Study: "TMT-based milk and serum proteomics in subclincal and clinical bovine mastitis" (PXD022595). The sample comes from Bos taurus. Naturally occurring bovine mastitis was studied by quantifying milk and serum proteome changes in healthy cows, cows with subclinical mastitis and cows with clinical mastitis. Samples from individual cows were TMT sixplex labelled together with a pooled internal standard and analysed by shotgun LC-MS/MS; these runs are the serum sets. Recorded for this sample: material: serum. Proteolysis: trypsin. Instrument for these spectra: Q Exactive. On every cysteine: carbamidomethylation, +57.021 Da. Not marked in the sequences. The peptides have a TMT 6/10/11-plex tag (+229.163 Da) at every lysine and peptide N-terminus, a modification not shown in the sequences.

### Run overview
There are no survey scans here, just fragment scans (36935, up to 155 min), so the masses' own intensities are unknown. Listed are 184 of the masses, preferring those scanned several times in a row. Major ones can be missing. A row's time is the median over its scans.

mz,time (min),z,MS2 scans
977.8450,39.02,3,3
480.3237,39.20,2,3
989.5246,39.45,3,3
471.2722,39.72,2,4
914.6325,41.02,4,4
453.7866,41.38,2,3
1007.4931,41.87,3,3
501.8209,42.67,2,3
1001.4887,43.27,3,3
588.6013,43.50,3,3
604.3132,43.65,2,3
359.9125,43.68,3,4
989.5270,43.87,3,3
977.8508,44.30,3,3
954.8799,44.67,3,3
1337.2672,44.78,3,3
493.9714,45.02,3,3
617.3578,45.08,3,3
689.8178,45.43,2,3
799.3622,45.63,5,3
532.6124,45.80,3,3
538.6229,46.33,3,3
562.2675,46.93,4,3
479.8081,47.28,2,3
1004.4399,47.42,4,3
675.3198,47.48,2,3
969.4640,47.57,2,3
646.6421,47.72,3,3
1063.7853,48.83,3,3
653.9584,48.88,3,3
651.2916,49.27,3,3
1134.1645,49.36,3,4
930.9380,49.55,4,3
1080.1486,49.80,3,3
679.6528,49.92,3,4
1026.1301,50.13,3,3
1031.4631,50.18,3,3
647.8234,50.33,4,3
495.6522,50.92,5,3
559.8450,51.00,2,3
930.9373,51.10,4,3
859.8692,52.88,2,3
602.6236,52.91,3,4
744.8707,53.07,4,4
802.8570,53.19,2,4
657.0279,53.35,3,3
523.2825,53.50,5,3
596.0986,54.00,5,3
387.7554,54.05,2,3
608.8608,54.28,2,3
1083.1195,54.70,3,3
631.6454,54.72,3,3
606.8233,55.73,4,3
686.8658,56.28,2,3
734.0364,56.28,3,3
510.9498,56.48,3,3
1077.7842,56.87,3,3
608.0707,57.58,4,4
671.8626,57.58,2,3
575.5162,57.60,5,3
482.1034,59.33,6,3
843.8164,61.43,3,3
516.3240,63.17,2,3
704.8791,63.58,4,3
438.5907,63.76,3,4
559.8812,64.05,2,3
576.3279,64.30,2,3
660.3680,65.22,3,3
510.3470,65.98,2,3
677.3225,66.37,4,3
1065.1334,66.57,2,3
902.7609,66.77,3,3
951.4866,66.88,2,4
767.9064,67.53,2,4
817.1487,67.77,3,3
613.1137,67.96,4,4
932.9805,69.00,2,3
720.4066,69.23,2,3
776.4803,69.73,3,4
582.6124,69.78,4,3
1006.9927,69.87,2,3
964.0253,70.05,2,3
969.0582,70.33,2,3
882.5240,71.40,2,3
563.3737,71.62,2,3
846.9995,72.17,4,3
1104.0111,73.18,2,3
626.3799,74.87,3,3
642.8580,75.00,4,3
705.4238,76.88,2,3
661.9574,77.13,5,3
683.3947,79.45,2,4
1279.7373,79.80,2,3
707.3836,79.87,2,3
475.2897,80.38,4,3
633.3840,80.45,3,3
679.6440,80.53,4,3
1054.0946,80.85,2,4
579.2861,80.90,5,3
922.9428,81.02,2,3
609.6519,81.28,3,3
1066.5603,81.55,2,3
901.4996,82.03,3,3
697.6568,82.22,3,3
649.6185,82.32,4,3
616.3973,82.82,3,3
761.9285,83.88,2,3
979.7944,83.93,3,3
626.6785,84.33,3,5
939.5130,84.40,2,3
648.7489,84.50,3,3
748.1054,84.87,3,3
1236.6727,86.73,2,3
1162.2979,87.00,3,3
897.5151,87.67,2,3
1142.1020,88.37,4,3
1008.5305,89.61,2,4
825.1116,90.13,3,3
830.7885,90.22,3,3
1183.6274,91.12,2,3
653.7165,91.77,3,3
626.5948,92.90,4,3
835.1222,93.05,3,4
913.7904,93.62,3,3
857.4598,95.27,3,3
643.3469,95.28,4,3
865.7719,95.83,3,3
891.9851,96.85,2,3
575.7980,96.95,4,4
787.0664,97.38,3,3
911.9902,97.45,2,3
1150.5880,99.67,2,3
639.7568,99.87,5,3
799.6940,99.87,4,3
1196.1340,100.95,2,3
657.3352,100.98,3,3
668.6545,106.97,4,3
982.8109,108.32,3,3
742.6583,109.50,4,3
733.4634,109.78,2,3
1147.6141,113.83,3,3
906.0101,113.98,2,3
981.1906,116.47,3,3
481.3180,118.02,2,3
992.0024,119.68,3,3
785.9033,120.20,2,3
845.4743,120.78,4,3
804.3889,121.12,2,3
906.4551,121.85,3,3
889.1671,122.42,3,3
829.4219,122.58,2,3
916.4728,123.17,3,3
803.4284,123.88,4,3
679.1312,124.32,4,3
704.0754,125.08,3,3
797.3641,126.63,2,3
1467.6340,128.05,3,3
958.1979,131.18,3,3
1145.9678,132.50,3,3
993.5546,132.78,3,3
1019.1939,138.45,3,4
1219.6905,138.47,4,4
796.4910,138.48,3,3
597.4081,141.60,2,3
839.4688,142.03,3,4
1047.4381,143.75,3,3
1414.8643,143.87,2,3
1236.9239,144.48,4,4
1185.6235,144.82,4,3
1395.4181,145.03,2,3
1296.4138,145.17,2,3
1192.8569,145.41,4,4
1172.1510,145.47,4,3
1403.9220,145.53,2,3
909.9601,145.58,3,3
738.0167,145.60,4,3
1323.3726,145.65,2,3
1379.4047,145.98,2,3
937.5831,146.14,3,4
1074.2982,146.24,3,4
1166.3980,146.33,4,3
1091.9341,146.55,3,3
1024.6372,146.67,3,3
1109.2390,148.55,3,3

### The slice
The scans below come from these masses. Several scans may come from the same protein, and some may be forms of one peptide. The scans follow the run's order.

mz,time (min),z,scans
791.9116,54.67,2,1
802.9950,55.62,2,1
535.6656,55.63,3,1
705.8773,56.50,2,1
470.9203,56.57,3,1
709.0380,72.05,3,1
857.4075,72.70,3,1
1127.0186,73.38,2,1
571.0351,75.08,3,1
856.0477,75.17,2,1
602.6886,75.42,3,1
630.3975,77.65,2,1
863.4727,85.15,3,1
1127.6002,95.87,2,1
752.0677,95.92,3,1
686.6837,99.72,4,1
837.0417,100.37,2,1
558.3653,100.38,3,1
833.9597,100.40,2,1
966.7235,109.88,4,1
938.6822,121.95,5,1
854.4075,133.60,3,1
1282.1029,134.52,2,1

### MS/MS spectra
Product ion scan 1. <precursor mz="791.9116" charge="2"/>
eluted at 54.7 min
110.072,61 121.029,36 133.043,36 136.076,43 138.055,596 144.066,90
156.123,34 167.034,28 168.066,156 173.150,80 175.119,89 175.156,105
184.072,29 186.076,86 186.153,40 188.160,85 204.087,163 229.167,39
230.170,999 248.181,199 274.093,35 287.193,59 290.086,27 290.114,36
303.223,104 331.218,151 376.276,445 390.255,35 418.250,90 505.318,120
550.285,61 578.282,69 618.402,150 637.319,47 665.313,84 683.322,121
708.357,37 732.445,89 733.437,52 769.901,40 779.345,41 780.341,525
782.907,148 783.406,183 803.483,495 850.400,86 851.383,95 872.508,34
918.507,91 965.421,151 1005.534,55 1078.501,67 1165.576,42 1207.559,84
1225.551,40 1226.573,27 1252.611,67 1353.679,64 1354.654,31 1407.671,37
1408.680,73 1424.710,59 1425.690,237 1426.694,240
Best match: TSCSN[+0.9840]ANLEK
Posterior probability: 99%
Protein: Complement C5 (C5, F1MY85)
Fragment ions:
376.28,y1 +K
505.32,y2 +E
618.40,y3 +L
732.45,y4 +N
803.48,y5 +A
918.51,y6 +N[+0.9840]
1005.53,y7 +S
1165.58,y8 +C
1252.61,y9 +S
331.22,b1 +T
418.25,b2 +S
578.28,b3 +C
665.31,b4 +S
780.34,b5 +N[+0.9840]
851.38,b6 +A
965.42,b7 +N
1078.50,b8 +L
303.22,a1
390.26,a2
550.29,a3
637.32,a4
782.91,parent-H2O^2
133.04,Imm-C(cam)
230.17,tag ion
783.41,parent-H2O^2 iso1

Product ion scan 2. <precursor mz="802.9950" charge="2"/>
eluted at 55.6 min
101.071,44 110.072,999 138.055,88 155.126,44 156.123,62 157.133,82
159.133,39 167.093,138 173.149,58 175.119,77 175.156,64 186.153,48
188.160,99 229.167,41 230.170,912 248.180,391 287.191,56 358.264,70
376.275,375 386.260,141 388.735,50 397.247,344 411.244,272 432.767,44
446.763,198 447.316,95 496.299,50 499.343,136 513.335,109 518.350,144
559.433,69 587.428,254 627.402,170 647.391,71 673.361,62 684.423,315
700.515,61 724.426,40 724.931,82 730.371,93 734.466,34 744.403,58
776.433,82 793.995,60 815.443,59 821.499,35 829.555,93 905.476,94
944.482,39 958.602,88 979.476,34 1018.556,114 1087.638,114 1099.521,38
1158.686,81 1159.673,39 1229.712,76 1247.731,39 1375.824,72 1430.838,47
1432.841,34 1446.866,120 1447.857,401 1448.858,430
Best match: KIEEEAAK
Posterior probability: 99%
Protein: Complement C5 (C5, F1MY85)
Fragment ions:
376.28,y1 +K
447.32,y2 +A
518.35,y3 +A
647.39,y4 +E
776.43,y5 +E
905.48,y6 +E
1018.56,y7 +I
587.43,b1 +K
700.52,b2 +I
829.56,b3 +E
958.60,b4 +E
1087.64,b5 +E
1158.69,b6 +A
1229.71,b7 +A
358.26,y1-H2O
559.43,a1
794.00,parent-H2O^2
230.17,tag ion

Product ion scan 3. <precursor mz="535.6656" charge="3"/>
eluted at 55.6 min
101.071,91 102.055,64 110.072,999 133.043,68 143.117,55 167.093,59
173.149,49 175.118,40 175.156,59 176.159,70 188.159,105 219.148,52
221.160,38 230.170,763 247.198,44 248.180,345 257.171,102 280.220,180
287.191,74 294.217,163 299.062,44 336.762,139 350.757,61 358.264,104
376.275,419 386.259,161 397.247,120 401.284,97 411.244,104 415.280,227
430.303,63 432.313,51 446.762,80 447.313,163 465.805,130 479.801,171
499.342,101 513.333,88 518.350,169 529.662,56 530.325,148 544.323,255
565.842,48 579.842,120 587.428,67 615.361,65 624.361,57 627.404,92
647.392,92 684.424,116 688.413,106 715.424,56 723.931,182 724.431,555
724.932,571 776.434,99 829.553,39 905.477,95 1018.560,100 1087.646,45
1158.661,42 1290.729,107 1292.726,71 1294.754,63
Same neutral mass as scan 2, at another charge and at about the same time. Shared peaks include scan 2's b5, y1, y2, y3, y4, y5, y6 and y7.
Best match: KIEEEAAK
Posterior probability: 99%
Protein: Complement C5 (C5, F1MY85)
Fragment ions:
376.28,y1 +K
447.31,y2 +A
518.35,y3 +A
647.39,y4 +E
776.43,y5 +E
905.48,y6 +E
1018.56,y7 +I
587.43,b1 +K
294.22,b1^2
350.76,b2^2 +I
829.55,b3 +E
415.28,b3^2
479.80,b4^2 +E
1087.65,b5 +E
544.32,b5^2
579.84,b6^2 +A
615.36,b7^2 +A
358.26,y1-H2O
529.66,parent-H2O^3
102.06,Imm-E
230.17,tag ion

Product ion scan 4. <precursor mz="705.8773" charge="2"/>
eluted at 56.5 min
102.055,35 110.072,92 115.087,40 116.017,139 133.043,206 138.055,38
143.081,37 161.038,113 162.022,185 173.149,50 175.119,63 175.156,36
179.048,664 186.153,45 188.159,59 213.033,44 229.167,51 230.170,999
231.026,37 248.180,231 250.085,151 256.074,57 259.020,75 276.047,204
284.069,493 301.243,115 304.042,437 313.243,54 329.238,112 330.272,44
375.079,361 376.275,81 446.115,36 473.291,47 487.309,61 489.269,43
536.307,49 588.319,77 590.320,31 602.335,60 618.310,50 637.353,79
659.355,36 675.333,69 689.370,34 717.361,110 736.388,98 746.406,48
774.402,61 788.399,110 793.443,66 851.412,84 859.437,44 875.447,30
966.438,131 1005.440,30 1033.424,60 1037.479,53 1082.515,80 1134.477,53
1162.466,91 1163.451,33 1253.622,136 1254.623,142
Best match: VCEGVTCK
Posterior probability: 90%
Protein: Complement C5 (C5, F1MY85)
Fragment ions:
376.28,y1 +K
536.31,y2 +C
637.35,y3 +T
793.44,y5 +GV
1082.52,y7 +CE
329.24,b1 +V
489.27,b2 +C
618.31,b3 +E
675.33,b4 +G
774.40,b5 +V
875.45,b6 +T
301.24,a1
590.32,a3
746.41,a5
102.06,Imm-E
133.04,Imm-C(cam)
230.17,tag ion

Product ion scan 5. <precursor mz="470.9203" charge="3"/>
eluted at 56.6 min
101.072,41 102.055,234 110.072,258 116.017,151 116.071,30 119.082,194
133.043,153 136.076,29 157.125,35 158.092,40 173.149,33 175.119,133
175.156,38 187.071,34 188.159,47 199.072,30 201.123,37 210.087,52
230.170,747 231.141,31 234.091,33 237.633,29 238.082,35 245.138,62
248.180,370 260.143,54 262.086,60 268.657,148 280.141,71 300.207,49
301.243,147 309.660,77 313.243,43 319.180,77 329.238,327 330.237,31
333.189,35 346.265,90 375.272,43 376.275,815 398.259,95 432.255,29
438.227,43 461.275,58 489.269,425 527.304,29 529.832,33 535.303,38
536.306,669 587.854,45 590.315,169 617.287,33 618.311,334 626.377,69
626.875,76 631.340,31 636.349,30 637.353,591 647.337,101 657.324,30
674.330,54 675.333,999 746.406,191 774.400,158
Same neutral mass as scan 4, in a different charge state and at about the same time. Shared peaks include that scan's b1, b2, b3, b4, b5, y1, y2 and y3.
Best match: VCEGVTCK
Posterior probability: 99%
Protein: Complement C5 (C5, F1MY85)
Fragment ions:
376.28,y1 +K
536.31,y2 +C
268.66,y2^2
637.35,y3 +T
319.18,y3^2
329.24,b1 +V
489.27,b2 +C
618.31,b3 +E
675.33,b4 +G
774.40,b5 +V
260.14,y2-NH3^2
657.32,b4-H2O
301.24,a1
461.28,a2
590.32,a3
647.34,a4
746.41,a5
187.07,internal EG
201.12,internal VT
234.09,internal TC-CO
262.09,internal TC
102.06,Imm-E
133.04,Imm-C(cam)
230.17,tag ion

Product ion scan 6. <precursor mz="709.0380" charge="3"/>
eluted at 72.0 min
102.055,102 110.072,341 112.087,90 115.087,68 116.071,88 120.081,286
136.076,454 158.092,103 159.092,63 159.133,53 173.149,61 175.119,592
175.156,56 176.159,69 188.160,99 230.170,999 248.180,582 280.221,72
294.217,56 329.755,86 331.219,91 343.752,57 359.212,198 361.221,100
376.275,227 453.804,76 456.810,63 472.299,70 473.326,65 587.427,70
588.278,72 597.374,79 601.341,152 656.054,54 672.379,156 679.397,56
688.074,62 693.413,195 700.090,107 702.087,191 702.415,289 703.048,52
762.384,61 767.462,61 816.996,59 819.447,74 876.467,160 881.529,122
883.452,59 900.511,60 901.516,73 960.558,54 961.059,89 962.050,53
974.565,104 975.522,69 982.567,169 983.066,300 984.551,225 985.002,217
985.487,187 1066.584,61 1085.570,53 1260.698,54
Best match: EIEAFGYSSSEYKR selected as M+1
Posterior probability: 99%
Protein: Complement C5 (C5, F1MY85)
Fragment ions:
175.12,y1 +R
1085.57,y7
762.38,y11^2
883.45,y13^2 +IE
359.21,b1 +E
472.30,b2 +I
601.34,b3 +E
672.38,b4 +A
819.45,b5 +F
876.47,b6 +G
158.09,y1-NH3
331.22,a1
102.06,Imm-E
112.09,Imm-R-NH3
120.08,Imm-F
136.08,Imm-Y
230.17,tag ion

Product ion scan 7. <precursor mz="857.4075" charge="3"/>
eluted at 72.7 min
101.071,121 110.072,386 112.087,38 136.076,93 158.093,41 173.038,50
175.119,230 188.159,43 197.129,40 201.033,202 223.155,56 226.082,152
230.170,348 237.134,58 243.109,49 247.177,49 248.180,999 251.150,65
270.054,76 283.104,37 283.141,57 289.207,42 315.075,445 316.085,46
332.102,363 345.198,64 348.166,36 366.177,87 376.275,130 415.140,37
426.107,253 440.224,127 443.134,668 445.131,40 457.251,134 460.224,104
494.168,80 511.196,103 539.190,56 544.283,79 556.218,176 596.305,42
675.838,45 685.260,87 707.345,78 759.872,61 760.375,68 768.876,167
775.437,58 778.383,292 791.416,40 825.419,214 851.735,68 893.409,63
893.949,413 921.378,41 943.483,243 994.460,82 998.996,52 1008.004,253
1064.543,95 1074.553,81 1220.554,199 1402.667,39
Best match: CGN[-17.0265]QLEVHLSPETDAYSPGQR
Posterior probability: 25%
Also possible: CGNQ[-17.0265]LEVHLSPETDAYSPGQR 10%
Protein: Complement C5 (C5, F1MY85), if the peptide is right
Fragment ions (first sequence):
175.12,y1 +R
457.25,y4 +PGQ
544.28,y5 +S
707.35,y6 +Y
778.38,y7 +A
893.41,y8 +D
994.46,y9 +T
1220.55,y11 +PE
675.84,b10^2
158.09,y1-NH3
440.22,y4-NH3
760.38,y7-H2O
1402.67,y13-H2O
851.74,parent-NH3^3
283.10,internal GN[-17.0265]Q
283.14,internal PGQ
348.17,internal EVH-H2O
366.18,internal EVH
101.07,Imm-Q
110.07,Imm-H
112.09,Imm-R-NH3
136.08,Imm-Y
230.17,tag ion

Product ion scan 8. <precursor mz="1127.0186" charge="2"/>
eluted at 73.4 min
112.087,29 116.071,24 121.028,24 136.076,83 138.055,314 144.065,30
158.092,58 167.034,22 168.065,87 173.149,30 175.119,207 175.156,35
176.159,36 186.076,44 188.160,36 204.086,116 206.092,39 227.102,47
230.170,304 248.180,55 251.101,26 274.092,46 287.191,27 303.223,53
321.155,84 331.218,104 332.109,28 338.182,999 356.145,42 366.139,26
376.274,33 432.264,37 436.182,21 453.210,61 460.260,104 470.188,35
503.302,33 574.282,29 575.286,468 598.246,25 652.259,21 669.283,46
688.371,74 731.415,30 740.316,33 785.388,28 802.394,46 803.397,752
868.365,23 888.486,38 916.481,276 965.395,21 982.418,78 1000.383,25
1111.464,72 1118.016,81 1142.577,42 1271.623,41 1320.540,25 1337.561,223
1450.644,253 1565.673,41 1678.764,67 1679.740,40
Best match: TEDLDLPEENQASEDYR
Posterior probability: 99%
Protein: Complement C5 (C5, F1MY85)
Fragment ions:
175.12,y1 +R
338.18,y2 +Y
453.21,y3 +D
669.28,y5 +SE
740.32,y6 +A
982.42,y8 +NQ
1111.46,y9 +E
1337.56,y11 +PE
1450.64,y12 +L
1565.67,y13 +D
1678.76,y14 +L
331.22,b1 +T
460.26,b2 +E
575.29,b3 +D
688.37,b4 +L
803.40,b5 +D
916.48,b6 +L
1142.58,b8 +PE
1271.62,b9 +E
158.09,y1-NH3
321.16,y2-NH3
436.18,y3-NH3
652.26,y5-NH3
965.40,y8-NH3
1320.54,y11-NH3
785.39,b5-H2O
303.22,a1
432.26,a2
888.49,a6
1118.02,parent-H2O^2
227.10,internal PE
332.11,internal SED
356.15,internal PEE
470.19,internal PEEN
598.25,internal PEENQ
112.09,Imm-R-NH3
136.08,Imm-Y
230.17,tag ion

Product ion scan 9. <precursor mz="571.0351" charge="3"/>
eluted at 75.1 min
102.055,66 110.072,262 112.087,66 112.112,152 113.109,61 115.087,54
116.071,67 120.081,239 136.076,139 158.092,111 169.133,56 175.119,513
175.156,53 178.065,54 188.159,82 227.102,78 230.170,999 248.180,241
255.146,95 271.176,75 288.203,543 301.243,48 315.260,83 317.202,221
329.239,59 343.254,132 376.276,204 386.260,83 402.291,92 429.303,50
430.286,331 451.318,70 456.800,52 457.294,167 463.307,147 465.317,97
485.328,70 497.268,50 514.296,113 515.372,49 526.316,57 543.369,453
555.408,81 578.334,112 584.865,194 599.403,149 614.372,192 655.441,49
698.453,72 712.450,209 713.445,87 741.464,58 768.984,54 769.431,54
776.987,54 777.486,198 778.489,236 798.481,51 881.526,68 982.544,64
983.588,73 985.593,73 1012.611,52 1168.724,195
Best match: SLLPVTKPEIR
Posterior probability: 99%
Protein: Complement C5 (C5, F1MY85)
Fragment ions:
175.12,y1 +R
288.20,y2 +I
514.30,y4 +PE
1168.72,y8
584.87,y8^2
317.20,b1 +S
430.29,b2 +L
543.37,b3 +L
599.40,b7^2
712.45,b9^2 +PE
768.98,b10^2 +I
158.09,y1-NH3
271.18,y2-NH3
497.27,y4-NH3
402.29,a2
515.37,a3
881.53,internal PVTKPE
102.06,Imm-E
112.09,Imm-R-NH3
230.17,tag ion

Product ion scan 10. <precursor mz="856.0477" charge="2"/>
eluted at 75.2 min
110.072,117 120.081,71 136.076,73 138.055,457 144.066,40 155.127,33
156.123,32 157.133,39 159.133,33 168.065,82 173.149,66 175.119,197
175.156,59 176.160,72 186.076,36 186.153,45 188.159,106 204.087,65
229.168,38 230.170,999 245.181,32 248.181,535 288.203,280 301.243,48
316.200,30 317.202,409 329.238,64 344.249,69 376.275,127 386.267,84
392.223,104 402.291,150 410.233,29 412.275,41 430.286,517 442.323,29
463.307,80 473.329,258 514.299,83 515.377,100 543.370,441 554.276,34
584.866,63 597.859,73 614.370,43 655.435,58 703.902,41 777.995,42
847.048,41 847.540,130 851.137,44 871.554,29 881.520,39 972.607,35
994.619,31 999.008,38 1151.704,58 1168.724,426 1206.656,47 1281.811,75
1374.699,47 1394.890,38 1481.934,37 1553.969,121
The same neutral mass as scan 9, at another charge and at about the same time. Shared peaks include scan 9's b1, b2, b3, y1, y2, y4, y8 and y8^2.
Best match: SLLPVTKPEIR
Posterior probability: 99%
Protein: Complement C5 (C5, F1MY85)
Fragment ions:
175.12,y1 +R
288.20,y2 +I
514.30,y4 +PE
871.55,y5 +K
972.61,y6 +T
1168.72,y8 +PV
584.87,y8^2
1281.81,y9 +L
1394.89,y10 +L
317.20,b1 +S
430.29,b2 +L
543.37,b3 +L
1151.70,y8-NH3
412.28,b2-H2O
402.29,a2
515.38,a3
847.05,parent-H2O^2
847.54,parent-NH3^2
655.44,internal PVTK
230.17,tag ion

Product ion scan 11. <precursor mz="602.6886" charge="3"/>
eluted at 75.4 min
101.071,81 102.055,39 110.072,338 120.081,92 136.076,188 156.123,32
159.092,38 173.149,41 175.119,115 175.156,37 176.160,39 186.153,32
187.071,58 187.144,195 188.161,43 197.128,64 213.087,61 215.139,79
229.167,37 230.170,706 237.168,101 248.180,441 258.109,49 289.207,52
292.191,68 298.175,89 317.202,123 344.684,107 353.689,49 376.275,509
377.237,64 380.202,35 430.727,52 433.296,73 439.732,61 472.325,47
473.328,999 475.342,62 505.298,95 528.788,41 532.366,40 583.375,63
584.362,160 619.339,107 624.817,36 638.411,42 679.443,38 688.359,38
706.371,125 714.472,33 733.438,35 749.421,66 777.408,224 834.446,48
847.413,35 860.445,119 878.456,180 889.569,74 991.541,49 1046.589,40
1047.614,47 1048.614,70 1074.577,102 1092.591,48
Best match: FQNSATLTIQPK
Posterior probability: 99%
Protein: Complement C5 (C5, F1MY85)
Fragment ions:
376.28,y1 +K
473.33,y2 +P
237.17,y2^2
714.47,y4 +IQ
377.24,b1 +F
505.30,b2 +Q
619.34,b3 +N
706.37,b4 +S
777.41,b5 +A
878.46,b6 +T
991.54,b7 +L
1092.59,b8 +T
583.38,y3-H2O
584.36,y3-NH3
688.36,b4-H2O
860.45,b6-H2O
1074.58,b8-H2O
187.14,internal TL-CO
197.13,internal TL-H2O
215.14,internal TL
101.07,Imm-Q
120.08,Imm-F
230.17,tag ion

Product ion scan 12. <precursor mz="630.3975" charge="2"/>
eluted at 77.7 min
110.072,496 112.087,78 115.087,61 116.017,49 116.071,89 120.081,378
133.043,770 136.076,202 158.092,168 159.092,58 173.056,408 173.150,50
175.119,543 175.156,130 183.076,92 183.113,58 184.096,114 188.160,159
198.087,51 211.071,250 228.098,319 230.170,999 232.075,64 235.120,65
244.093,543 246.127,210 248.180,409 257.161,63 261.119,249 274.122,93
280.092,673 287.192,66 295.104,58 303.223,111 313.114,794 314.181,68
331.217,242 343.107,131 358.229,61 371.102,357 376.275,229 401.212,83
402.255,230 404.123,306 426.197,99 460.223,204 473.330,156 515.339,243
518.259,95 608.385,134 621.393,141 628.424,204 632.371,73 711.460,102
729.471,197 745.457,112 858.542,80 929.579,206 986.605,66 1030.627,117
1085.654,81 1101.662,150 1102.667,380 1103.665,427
Best match: TAILTISGVR
Posterior probability: 99%
Protein: Ig-like domain-containing protein (A0ABI0P604)
Fragment ions:
175.12,y1 +R
632.37,y6
745.46,y7 +L
858.54,y8 +I
331.22,b1 +T
402.26,b2 +A
515.34,b3 +I
628.42,b4 +L
729.47,b5 +T
929.58,b7 +IS
986.61,b8 +G
158.09,y1-NH3
257.16,y2-NH3
314.18,y3-NH3
401.21,y4-NH3
711.46,b5-H2O
303.22,a1
621.39,parent-H2O^2
112.09,Imm-R-NH3
230.17,tag ion

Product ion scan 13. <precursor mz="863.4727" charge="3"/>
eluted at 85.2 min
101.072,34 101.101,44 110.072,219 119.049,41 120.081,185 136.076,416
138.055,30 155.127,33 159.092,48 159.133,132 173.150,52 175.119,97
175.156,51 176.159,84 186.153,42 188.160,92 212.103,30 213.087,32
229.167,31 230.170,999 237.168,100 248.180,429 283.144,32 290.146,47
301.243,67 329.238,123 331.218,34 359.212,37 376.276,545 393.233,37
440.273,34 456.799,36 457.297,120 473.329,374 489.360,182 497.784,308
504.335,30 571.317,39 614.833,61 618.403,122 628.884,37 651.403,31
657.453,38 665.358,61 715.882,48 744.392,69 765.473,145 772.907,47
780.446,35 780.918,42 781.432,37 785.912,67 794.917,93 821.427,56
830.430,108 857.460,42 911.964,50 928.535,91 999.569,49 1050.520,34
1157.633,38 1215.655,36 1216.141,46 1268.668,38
Best match: YKEDFSTTGTAYFEIK selected as M+1
Posterior probability: 99%
Protein: Complement C5 (C5, F1MY85)
Fragment ions:
376.28,y1 +K
489.36,y2 +I
618.40,y3 +E
765.47,y4 +F
928.54,y5 +Y
999.57,y6 +A
1157.63,y8 +GT
393.23,b1 +Y
440.27,b3^2 +KE
497.78,b4^2 +D
571.32,b5^2 +F
614.83,b6^2 +S
665.36,b7^2 +T
715.88,b8^2 +T
744.39,b9^2 +G
794.92,b10^2 +T
830.43,b11^2 +A
911.96,b12^2 +Y
785.91,b10-H2O^2
821.43,b11-H2O^2
857.46,parent-NH3^3
120.08,Imm-F
136.08,Imm-Y
230.17,tag ion

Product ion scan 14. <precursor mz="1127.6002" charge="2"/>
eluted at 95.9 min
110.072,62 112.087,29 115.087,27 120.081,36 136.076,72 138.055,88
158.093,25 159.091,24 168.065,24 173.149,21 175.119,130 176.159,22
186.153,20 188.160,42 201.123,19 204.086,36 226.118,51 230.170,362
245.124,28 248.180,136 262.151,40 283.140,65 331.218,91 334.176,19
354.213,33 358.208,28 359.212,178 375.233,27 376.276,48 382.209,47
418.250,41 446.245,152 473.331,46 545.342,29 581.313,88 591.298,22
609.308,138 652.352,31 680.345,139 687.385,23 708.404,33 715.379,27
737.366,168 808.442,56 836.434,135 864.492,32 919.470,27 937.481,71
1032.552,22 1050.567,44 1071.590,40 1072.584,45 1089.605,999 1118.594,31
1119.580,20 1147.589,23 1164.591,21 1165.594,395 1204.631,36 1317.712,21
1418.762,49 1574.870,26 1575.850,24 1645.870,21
Best match: ESYAGVTLDPQGVYGIISR
Posterior probability: 99%
Protein: Complement C5 (C5, F1MY85)
Fragment ions:
175.12,y1 +R
262.15,y2 +S
375.23,y3 +I
545.34,y5 +GI
708.40,y6 +Y
864.49,y8 +GV
1089.61,y10 +PQ
1204.63,y11 +D
1317.71,y12 +L
1418.76,y13 +T
359.21,b1 +E
446.25,b2 +S
609.31,b3 +Y
680.35,b4 +A
737.37,b5 +G
836.43,b6 +V
937.48,b7 +T
1050.57,b8 +L
1165.59,b9 +D
158.09,y1-NH3
245.12,y2-NH3
358.21,y3-NH3
1071.59,y10-H2O
1072.58,y10-NH3
591.30,b3-H2O
919.47,b7-H2O
1032.55,b8-H2O
1147.59,b9-H2O
331.22,a1
418.25,a2
581.31,a3
652.35,a4
808.44,a6
1118.59,parent-H2O^2
201.12,internal VT
226.12,internal PQ
283.14,internal PQG
334.18,internal YGI
382.21,internal PQGV
112.09,Imm-R-NH3
136.08,Imm-Y
230.17,tag ion

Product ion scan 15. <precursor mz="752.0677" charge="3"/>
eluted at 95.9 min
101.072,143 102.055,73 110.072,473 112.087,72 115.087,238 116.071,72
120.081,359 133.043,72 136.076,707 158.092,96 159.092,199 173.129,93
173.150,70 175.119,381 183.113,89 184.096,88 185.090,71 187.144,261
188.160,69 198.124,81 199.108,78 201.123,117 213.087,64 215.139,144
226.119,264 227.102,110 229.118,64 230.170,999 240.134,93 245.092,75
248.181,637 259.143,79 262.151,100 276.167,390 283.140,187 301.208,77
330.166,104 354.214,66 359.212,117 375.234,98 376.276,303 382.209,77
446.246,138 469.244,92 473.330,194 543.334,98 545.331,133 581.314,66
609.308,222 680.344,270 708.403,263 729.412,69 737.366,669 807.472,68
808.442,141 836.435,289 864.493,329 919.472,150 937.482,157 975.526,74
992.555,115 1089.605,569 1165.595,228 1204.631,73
The same neutral mass as scan 14, at another charge and at about the same time. Recurring here: that scan's b9, y1, y2, y3, y6, y8, y10 and y11.
Best match: ESYAGVTLDPQGVYGIISR
Posterior probability: 99%
Protein: Complement C5 (C5, F1MY85)
Fragment ions:
175.12,y1 +R
262.15,y2 +S
375.23,y3 +I
708.40,y6 +YGI
807.47,y7 +V
864.49,y8 +G
992.56,y9 +Q
1089.61,y10 +P
1204.63,y11 +D
359.21,b1 +E
446.25,b2 +S
609.31,b3 +Y
680.34,b4 +A
737.37,b5 +G
836.44,b6 +V
937.48,b7 +T
1165.60,b9 +LD
158.09,y1-NH3
975.53,y9-NH3
919.47,b7-H2O
581.31,a3
808.44,a6
173.13,internal VT-CO
183.11,internal VT-H2O
185.09,internal DP-CO
187.14,internal TL-CO
198.12,internal PQ-CO
201.12,internal VT
213.09,internal DP
215.14,internal TL
226.12,internal PQ
229.12,internal LD
283.14,internal PQG
330.17,internal TLD
382.21,internal PQGV
101.07,Imm-Q
102.06,Imm-E
112.09,Imm-R-NH3
136.08,Imm-Y
230.17,tag ion

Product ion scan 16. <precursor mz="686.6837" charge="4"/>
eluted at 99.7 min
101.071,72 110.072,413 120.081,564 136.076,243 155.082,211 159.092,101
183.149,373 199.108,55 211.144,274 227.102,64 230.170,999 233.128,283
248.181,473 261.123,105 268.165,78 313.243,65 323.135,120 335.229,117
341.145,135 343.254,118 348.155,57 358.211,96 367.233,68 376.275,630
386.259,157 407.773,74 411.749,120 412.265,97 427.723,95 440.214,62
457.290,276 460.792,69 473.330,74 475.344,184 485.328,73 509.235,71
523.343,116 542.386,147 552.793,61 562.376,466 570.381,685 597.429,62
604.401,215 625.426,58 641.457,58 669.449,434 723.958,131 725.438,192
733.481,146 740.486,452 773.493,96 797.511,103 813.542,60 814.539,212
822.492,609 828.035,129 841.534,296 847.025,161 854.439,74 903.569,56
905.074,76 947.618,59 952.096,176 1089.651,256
Best match: LNLVATPLFVKPGIPYSVK
Posterior probability: 99%
Protein: Complement C5 (C5, F1MY85)
Fragment ions:
376.28,y1 +K
475.34,y2 +V
562.38,y3 +S
725.44,y4 +Y
822.49,y5 +P
411.75,y5^2
1089.65,y8 +PGI
723.96,y9^2 +K
773.49,y10^2 +V
847.03,y11^2 +F
903.57,y12^2 +L
952.10,y13^2 +P
343.25,b1 +L
570.38,b3 +NL
669.45,b4 +V
740.49,b5 +A
841.53,b6 +T
828.04,b11^2
905.07,b13^2 +PG
542.39,a3
641.46,a4
813.54,a6
155.08,internal PG
183.15,internal PL-CO
199.11,internal TP
211.14,internal PL
233.13,internal PY-CO
261.12,internal PY
268.17,internal PGI
348.16,internal PYS
358.21,internal PLF
604.40,internal FVK
625.43,internal KPGI
814.54,internal PLFVK
120.08,Imm-F
136.08,Imm-Y
230.17,tag ion

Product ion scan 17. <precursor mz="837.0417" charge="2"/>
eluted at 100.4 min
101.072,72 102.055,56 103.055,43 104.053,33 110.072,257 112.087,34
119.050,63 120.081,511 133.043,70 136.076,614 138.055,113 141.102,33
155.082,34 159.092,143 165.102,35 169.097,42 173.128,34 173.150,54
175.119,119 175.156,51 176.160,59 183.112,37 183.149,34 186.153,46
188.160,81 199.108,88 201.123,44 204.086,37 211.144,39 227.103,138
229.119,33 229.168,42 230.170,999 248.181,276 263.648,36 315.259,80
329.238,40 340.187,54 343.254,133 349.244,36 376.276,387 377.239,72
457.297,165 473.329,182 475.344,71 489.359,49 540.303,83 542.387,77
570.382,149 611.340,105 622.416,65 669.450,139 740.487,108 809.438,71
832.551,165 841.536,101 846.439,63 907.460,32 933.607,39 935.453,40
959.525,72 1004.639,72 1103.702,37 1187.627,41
Against scan 16, this peptide measures about 1070.64 Da lighter. Shared peaks include scan 16's b1, b3, b4, b5, b6, y1 and y2.
Best match: LNLVATPLFVK
Posterior probability: 99%
Protein: Complement C5 (C5, F1MY85)
Fragment ions:
376.28,y1 +K
475.34,y2 +V
622.42,y3 +F
832.55,y5 +PL
1004.64,y7 +AT
1103.70,y8 +V
343.25,b1 +L
457.30,b2 +N
570.38,b3 +L
669.45,b4 +V
740.49,b5 +A
841.54,b6 +T
315.26,a1
542.39,a3
120.08,Imm-F
230.17,tag ion

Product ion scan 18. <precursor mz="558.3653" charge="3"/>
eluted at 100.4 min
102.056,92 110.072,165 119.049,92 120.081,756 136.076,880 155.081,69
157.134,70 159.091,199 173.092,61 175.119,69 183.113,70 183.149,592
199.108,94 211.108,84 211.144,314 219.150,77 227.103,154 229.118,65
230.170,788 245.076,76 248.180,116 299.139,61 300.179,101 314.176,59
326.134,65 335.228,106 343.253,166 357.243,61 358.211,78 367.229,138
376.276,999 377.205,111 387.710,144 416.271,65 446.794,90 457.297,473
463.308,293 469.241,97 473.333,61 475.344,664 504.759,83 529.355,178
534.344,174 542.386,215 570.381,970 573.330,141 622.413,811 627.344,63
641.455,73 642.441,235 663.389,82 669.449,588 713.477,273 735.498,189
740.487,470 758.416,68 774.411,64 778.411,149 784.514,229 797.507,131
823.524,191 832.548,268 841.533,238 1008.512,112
Same neutral mass as scan 17, in a different charge state and at about the same time. The peaks in common include that scan's b3, b4, b5, b6, y1, y2, y3 and y5.
Best match: LNLVATPLFVK
Posterior probability: 99%
Protein: Complement C5 (C5, F1MY85)
Fragment ions:
376.28,y1 +K
475.34,y2 +V
622.41,y3 +F
735.50,y4 +L
832.55,y5 +P
343.25,b1 +L
457.30,b2 +N
570.38,b3 +L
669.45,b4 +V
740.49,b5 +A
841.53,b6 +T
823.52,b6-H2O
542.39,a3
641.46,a4
155.08,internal AT-H2O
173.09,internal AT
183.15,internal PL-CO
199.11,internal TP
211.14,internal PL
358.21,internal PLF
120.08,Imm-F
230.17,tag ion

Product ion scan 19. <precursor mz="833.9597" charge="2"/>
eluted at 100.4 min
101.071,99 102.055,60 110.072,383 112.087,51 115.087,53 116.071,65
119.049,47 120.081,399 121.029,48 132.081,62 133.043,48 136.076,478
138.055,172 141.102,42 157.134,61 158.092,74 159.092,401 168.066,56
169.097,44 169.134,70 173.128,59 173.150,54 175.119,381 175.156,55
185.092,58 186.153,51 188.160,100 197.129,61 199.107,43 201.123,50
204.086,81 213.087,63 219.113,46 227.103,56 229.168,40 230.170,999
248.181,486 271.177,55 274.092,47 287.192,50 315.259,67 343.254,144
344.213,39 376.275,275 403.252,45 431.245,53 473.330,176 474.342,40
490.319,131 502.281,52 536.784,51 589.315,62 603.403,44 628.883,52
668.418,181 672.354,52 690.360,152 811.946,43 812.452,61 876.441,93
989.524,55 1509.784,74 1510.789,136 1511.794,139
Best match: GGSASTWLTAFALR
Posterior probability: 99%
Protein: Complement C5 (C5, F1MY85)
Fragment ions:
175.12,y1 +R
287.19,b1 +G
344.21,b2 +G
431.25,b3 +S
502.28,b4 +A
589.32,b5 +S
690.36,b6 +T
876.44,b7 +W
989.52,b8 +L
158.09,y1-NH3
271.18,y2-NH3
672.35,b6-H2O
403.25,a3
112.09,Imm-R-NH3
120.08,Imm-F
159.09,Imm-W
230.17,tag ion

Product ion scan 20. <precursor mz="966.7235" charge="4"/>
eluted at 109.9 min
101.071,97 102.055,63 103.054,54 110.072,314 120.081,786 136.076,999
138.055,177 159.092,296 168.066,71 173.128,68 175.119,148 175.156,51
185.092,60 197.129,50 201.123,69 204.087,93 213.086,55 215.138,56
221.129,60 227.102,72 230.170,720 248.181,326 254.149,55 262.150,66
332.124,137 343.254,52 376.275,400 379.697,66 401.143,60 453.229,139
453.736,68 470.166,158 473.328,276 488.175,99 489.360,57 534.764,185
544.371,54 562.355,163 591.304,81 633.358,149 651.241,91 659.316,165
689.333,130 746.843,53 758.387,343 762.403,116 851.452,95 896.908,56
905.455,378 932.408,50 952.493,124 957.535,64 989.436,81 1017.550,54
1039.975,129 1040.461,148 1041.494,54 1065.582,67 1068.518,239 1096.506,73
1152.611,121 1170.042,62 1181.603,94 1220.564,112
Best match: DNAEVFYLAGLTFLTNANADDTRENDEPCK selected as M+2
Posterior probability: 98%
Protein: Complement C5 (C5, F1MY85)
Fragment ions:
376.28,y1 +K
633.36,y3 +PC
762.40,y4 +E
689.33,y9^2
746.84,y10^2 +D
896.91,y13^2 +NAD
989.44,y15^2 +NA
1096.51,y17^2 +LT
1170.04,y18^2 +F
1220.56,y19^2 +T
659.32,b4
758.39,b5 +V
905.46,b6 +F
1068.52,b7 +Y
1181.60,b8 +L
197.13,internal LT-H2O
215.14,internal LT
227.10,internal EP
102.06,Imm-E
120.08,Imm-F
136.08,Imm-Y
230.17,tag ion

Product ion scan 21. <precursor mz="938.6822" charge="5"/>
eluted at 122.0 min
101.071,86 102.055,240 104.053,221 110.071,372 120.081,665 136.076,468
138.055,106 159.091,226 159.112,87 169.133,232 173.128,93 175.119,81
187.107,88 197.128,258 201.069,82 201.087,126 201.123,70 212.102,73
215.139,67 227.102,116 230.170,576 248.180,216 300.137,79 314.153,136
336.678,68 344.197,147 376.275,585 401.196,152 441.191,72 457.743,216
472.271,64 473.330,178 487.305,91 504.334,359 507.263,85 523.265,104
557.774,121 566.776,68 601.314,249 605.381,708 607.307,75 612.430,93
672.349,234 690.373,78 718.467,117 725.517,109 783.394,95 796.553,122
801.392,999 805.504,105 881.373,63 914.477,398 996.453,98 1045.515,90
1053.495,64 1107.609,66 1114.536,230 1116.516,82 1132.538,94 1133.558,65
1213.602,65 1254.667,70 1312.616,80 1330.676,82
Best match: GNAEAELMSVVPVFYVYHYLEAGHNWDIFSTNSLTQK selected as M+1
Posterior probability: 85%
Also possible: GNAEAELMSVVPVFYVYHYLEAGHN[+0.9840]WDIFSTNSLTQK 5%
Protein: Complement C5 (C5, F1MY85)
Fragment ions (first sequence):
376.28,y1 +K
504.33,y2 +Q
605.38,y3 +T
718.47,y4 +L
805.50,y5 +S
1107.61,y8 +STN
472.27,b3 +GNA
601.31,b4 +E
672.35,b5 +A
801.39,b6 +E
914.48,b7 +L
1045.52,b8 +M
1132.54,b9 +S
1330.68,b11 +VV
487.31,y2-NH3
1114.54,b9-H2O
1213.60,b10-H2O
159.11,internal SV-CO
169.13,internal VP-CO
173.13,internal SL-CO
187.11,internal SV
197.13,internal VP
201.09,internal AE
201.12,internal SL
215.14,internal LT
344.20,internal PVF
101.07,Imm-Q
102.06,Imm-E
104.05,Imm-M
110.07,Imm-H
120.08,Imm-F
136.08,Imm-Y
159.09,Imm-W
230.17,tag ion

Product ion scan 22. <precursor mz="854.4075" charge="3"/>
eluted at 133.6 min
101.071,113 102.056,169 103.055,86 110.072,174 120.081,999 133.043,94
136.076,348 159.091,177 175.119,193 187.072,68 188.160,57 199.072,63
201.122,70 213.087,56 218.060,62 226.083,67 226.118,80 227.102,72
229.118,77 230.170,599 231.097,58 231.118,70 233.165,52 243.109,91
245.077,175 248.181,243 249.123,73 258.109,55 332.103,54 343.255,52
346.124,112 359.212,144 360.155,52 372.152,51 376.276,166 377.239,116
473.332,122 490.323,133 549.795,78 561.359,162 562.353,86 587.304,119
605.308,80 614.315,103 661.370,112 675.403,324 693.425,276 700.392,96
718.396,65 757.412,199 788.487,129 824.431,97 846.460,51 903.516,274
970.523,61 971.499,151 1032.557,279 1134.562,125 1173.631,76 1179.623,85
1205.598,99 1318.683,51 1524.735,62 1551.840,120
Best match: FLANLDEFTEDIFLNGCENA
Posterior probability: 90%
Protein: Complement C5 (C5, F1MY85)
Fragment ions:
377.24,b1 +F
490.32,b2 +L
561.36,b3 +A
675.40,b4 +N
788.49,b5 +L
903.52,b6 +D
1032.56,b7 +E
1179.62,b8 +F
1524.74,b11 +TED
187.07,y2-NH3
332.10,internal NGC
346.12,internal TED
102.06,Imm-E
120.08,Imm-F
133.04,Imm-C(cam)
230.17,tag ion

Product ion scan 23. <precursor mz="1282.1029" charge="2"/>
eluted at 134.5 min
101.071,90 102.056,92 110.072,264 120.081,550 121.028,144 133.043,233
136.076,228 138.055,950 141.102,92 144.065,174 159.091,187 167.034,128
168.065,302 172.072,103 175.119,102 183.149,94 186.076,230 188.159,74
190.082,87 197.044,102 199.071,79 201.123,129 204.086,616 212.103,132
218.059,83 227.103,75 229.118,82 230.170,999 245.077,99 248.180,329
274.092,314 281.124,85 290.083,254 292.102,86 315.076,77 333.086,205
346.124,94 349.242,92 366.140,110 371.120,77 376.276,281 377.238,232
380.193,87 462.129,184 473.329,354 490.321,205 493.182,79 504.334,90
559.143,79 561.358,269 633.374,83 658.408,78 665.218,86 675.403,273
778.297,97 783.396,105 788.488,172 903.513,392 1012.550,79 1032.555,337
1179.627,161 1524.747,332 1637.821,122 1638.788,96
Best match: FLANLDEFTEDIFLN[+0.9840]GCENA selected as M+1
Posterior probability: 75%
Also possible: FLANLDEFTEDIFLNGCEN[+0.9840]A selected as M+1 15%
Protein: Complement C5 (C5, F1MY85)
Fragment ions (first sequence):
665.22,y6
778.30,y7 +L
377.24,b1 +F
490.32,b2 +L
561.36,b3 +A
675.40,b4 +N
788.49,b5 +L
903.51,b6 +D
1032.56,b7 +E
1179.63,b8 +F
1524.75,b11 +TED
1637.82,b12 +I
349.24,a1
333.09,internal N[+0.9840]GC
346.12,internal TED
462.13,internal N[+0.9840]GCE
102.06,Imm-E
120.08,Imm-F
133.04,Imm-C(cam)
230.17,tag ion

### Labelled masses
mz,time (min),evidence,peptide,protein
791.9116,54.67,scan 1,TSCSN[+0.9840]ANLEK,Complement C5 (F1MY85)
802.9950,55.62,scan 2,KIEEEAAK,Complement C5 (F1MY85)
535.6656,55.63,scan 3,KIEEEAAK,Complement C5 (F1MY85)
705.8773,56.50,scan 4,VCEGVTCK,Complement C5 (F1MY85)
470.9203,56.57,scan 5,VCEGVTCK,Complement C5 (F1MY85)
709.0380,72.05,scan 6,EIEAFGYSSSEYKR selected as M+1,Complement C5 (F1MY85)
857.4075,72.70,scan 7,CGN[-17.0265]QLEVHLSPETDAYSPGQR (only a guess),"Complement C5 (F1MY85), if the peptide is right"
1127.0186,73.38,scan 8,TEDLDLPEENQASEDYR,Complement C5 (F1MY85)
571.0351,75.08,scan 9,SLLPVTKPEIR,Complement C5 (F1MY85)
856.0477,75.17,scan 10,SLLPVTKPEIR,Complement C5 (F1MY85)
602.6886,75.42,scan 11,FQNSATLTIQPK,Complement C5 (F1MY85)
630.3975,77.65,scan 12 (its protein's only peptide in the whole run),TAILTISGVR,Ig-like domain-containing protein (A0ABI0P604) (rests on one peptide)
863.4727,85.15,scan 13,YKEDFSTTGTAYFEIK selected as M+1,Complement C5 (F1MY85)
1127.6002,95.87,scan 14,ESYAGVTLDPQGVYGIISR,Complement C5 (F1MY85)
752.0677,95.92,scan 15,ESYAGVTLDPQGVYGIISR,Complement C5 (F1MY85)
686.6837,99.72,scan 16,LNLVATPLFVKPGIPYSVK,Complement C5 (F1MY85)
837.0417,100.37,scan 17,LNLVATPLFVK,Complement C5 (F1MY85)
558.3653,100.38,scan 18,LNLVATPLFVK,Complement C5 (F1MY85)
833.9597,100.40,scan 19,GGSASTWLTAFALR,Complement C5 (F1MY85)
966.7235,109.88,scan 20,DNAEVFYLAGLTFLTNANADDTRENDEPCK selected as M+2,Complement C5 (F1MY85)
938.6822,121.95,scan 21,GNAEAELMSVVPVFYVYHYLEAGHNWDIFSTNSLTQK selected as M+1,Complement C5 (F1MY85)
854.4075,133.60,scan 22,FLANLDEFTEDIFLNGCENA,Complement C5 (F1MY85)
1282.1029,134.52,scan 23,FLANLDEFTEDIFLN[+0.9840]GCENA selected as M+1 (uncertain),Complement C5 (F1MY85)

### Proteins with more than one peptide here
- Scans 1, 2, 3, 4, 5, 6, 8, 9, 10, 11, 13, 14, 15, 16, 17, 18, 19, 20, 21, 22 and 23: 15 peptides of Complement C5 (C5, F1MY85). These scans cover residues 79-90, 205-220, 354-372, 437-453, 641-670, 682-689, 756-766, 937-955, 1006-1042, 1071-1084, 1386-1399, 1517-1524, 1602-1611 and 1658-1677 of its 1677 residues. Scan 7 may belong here too.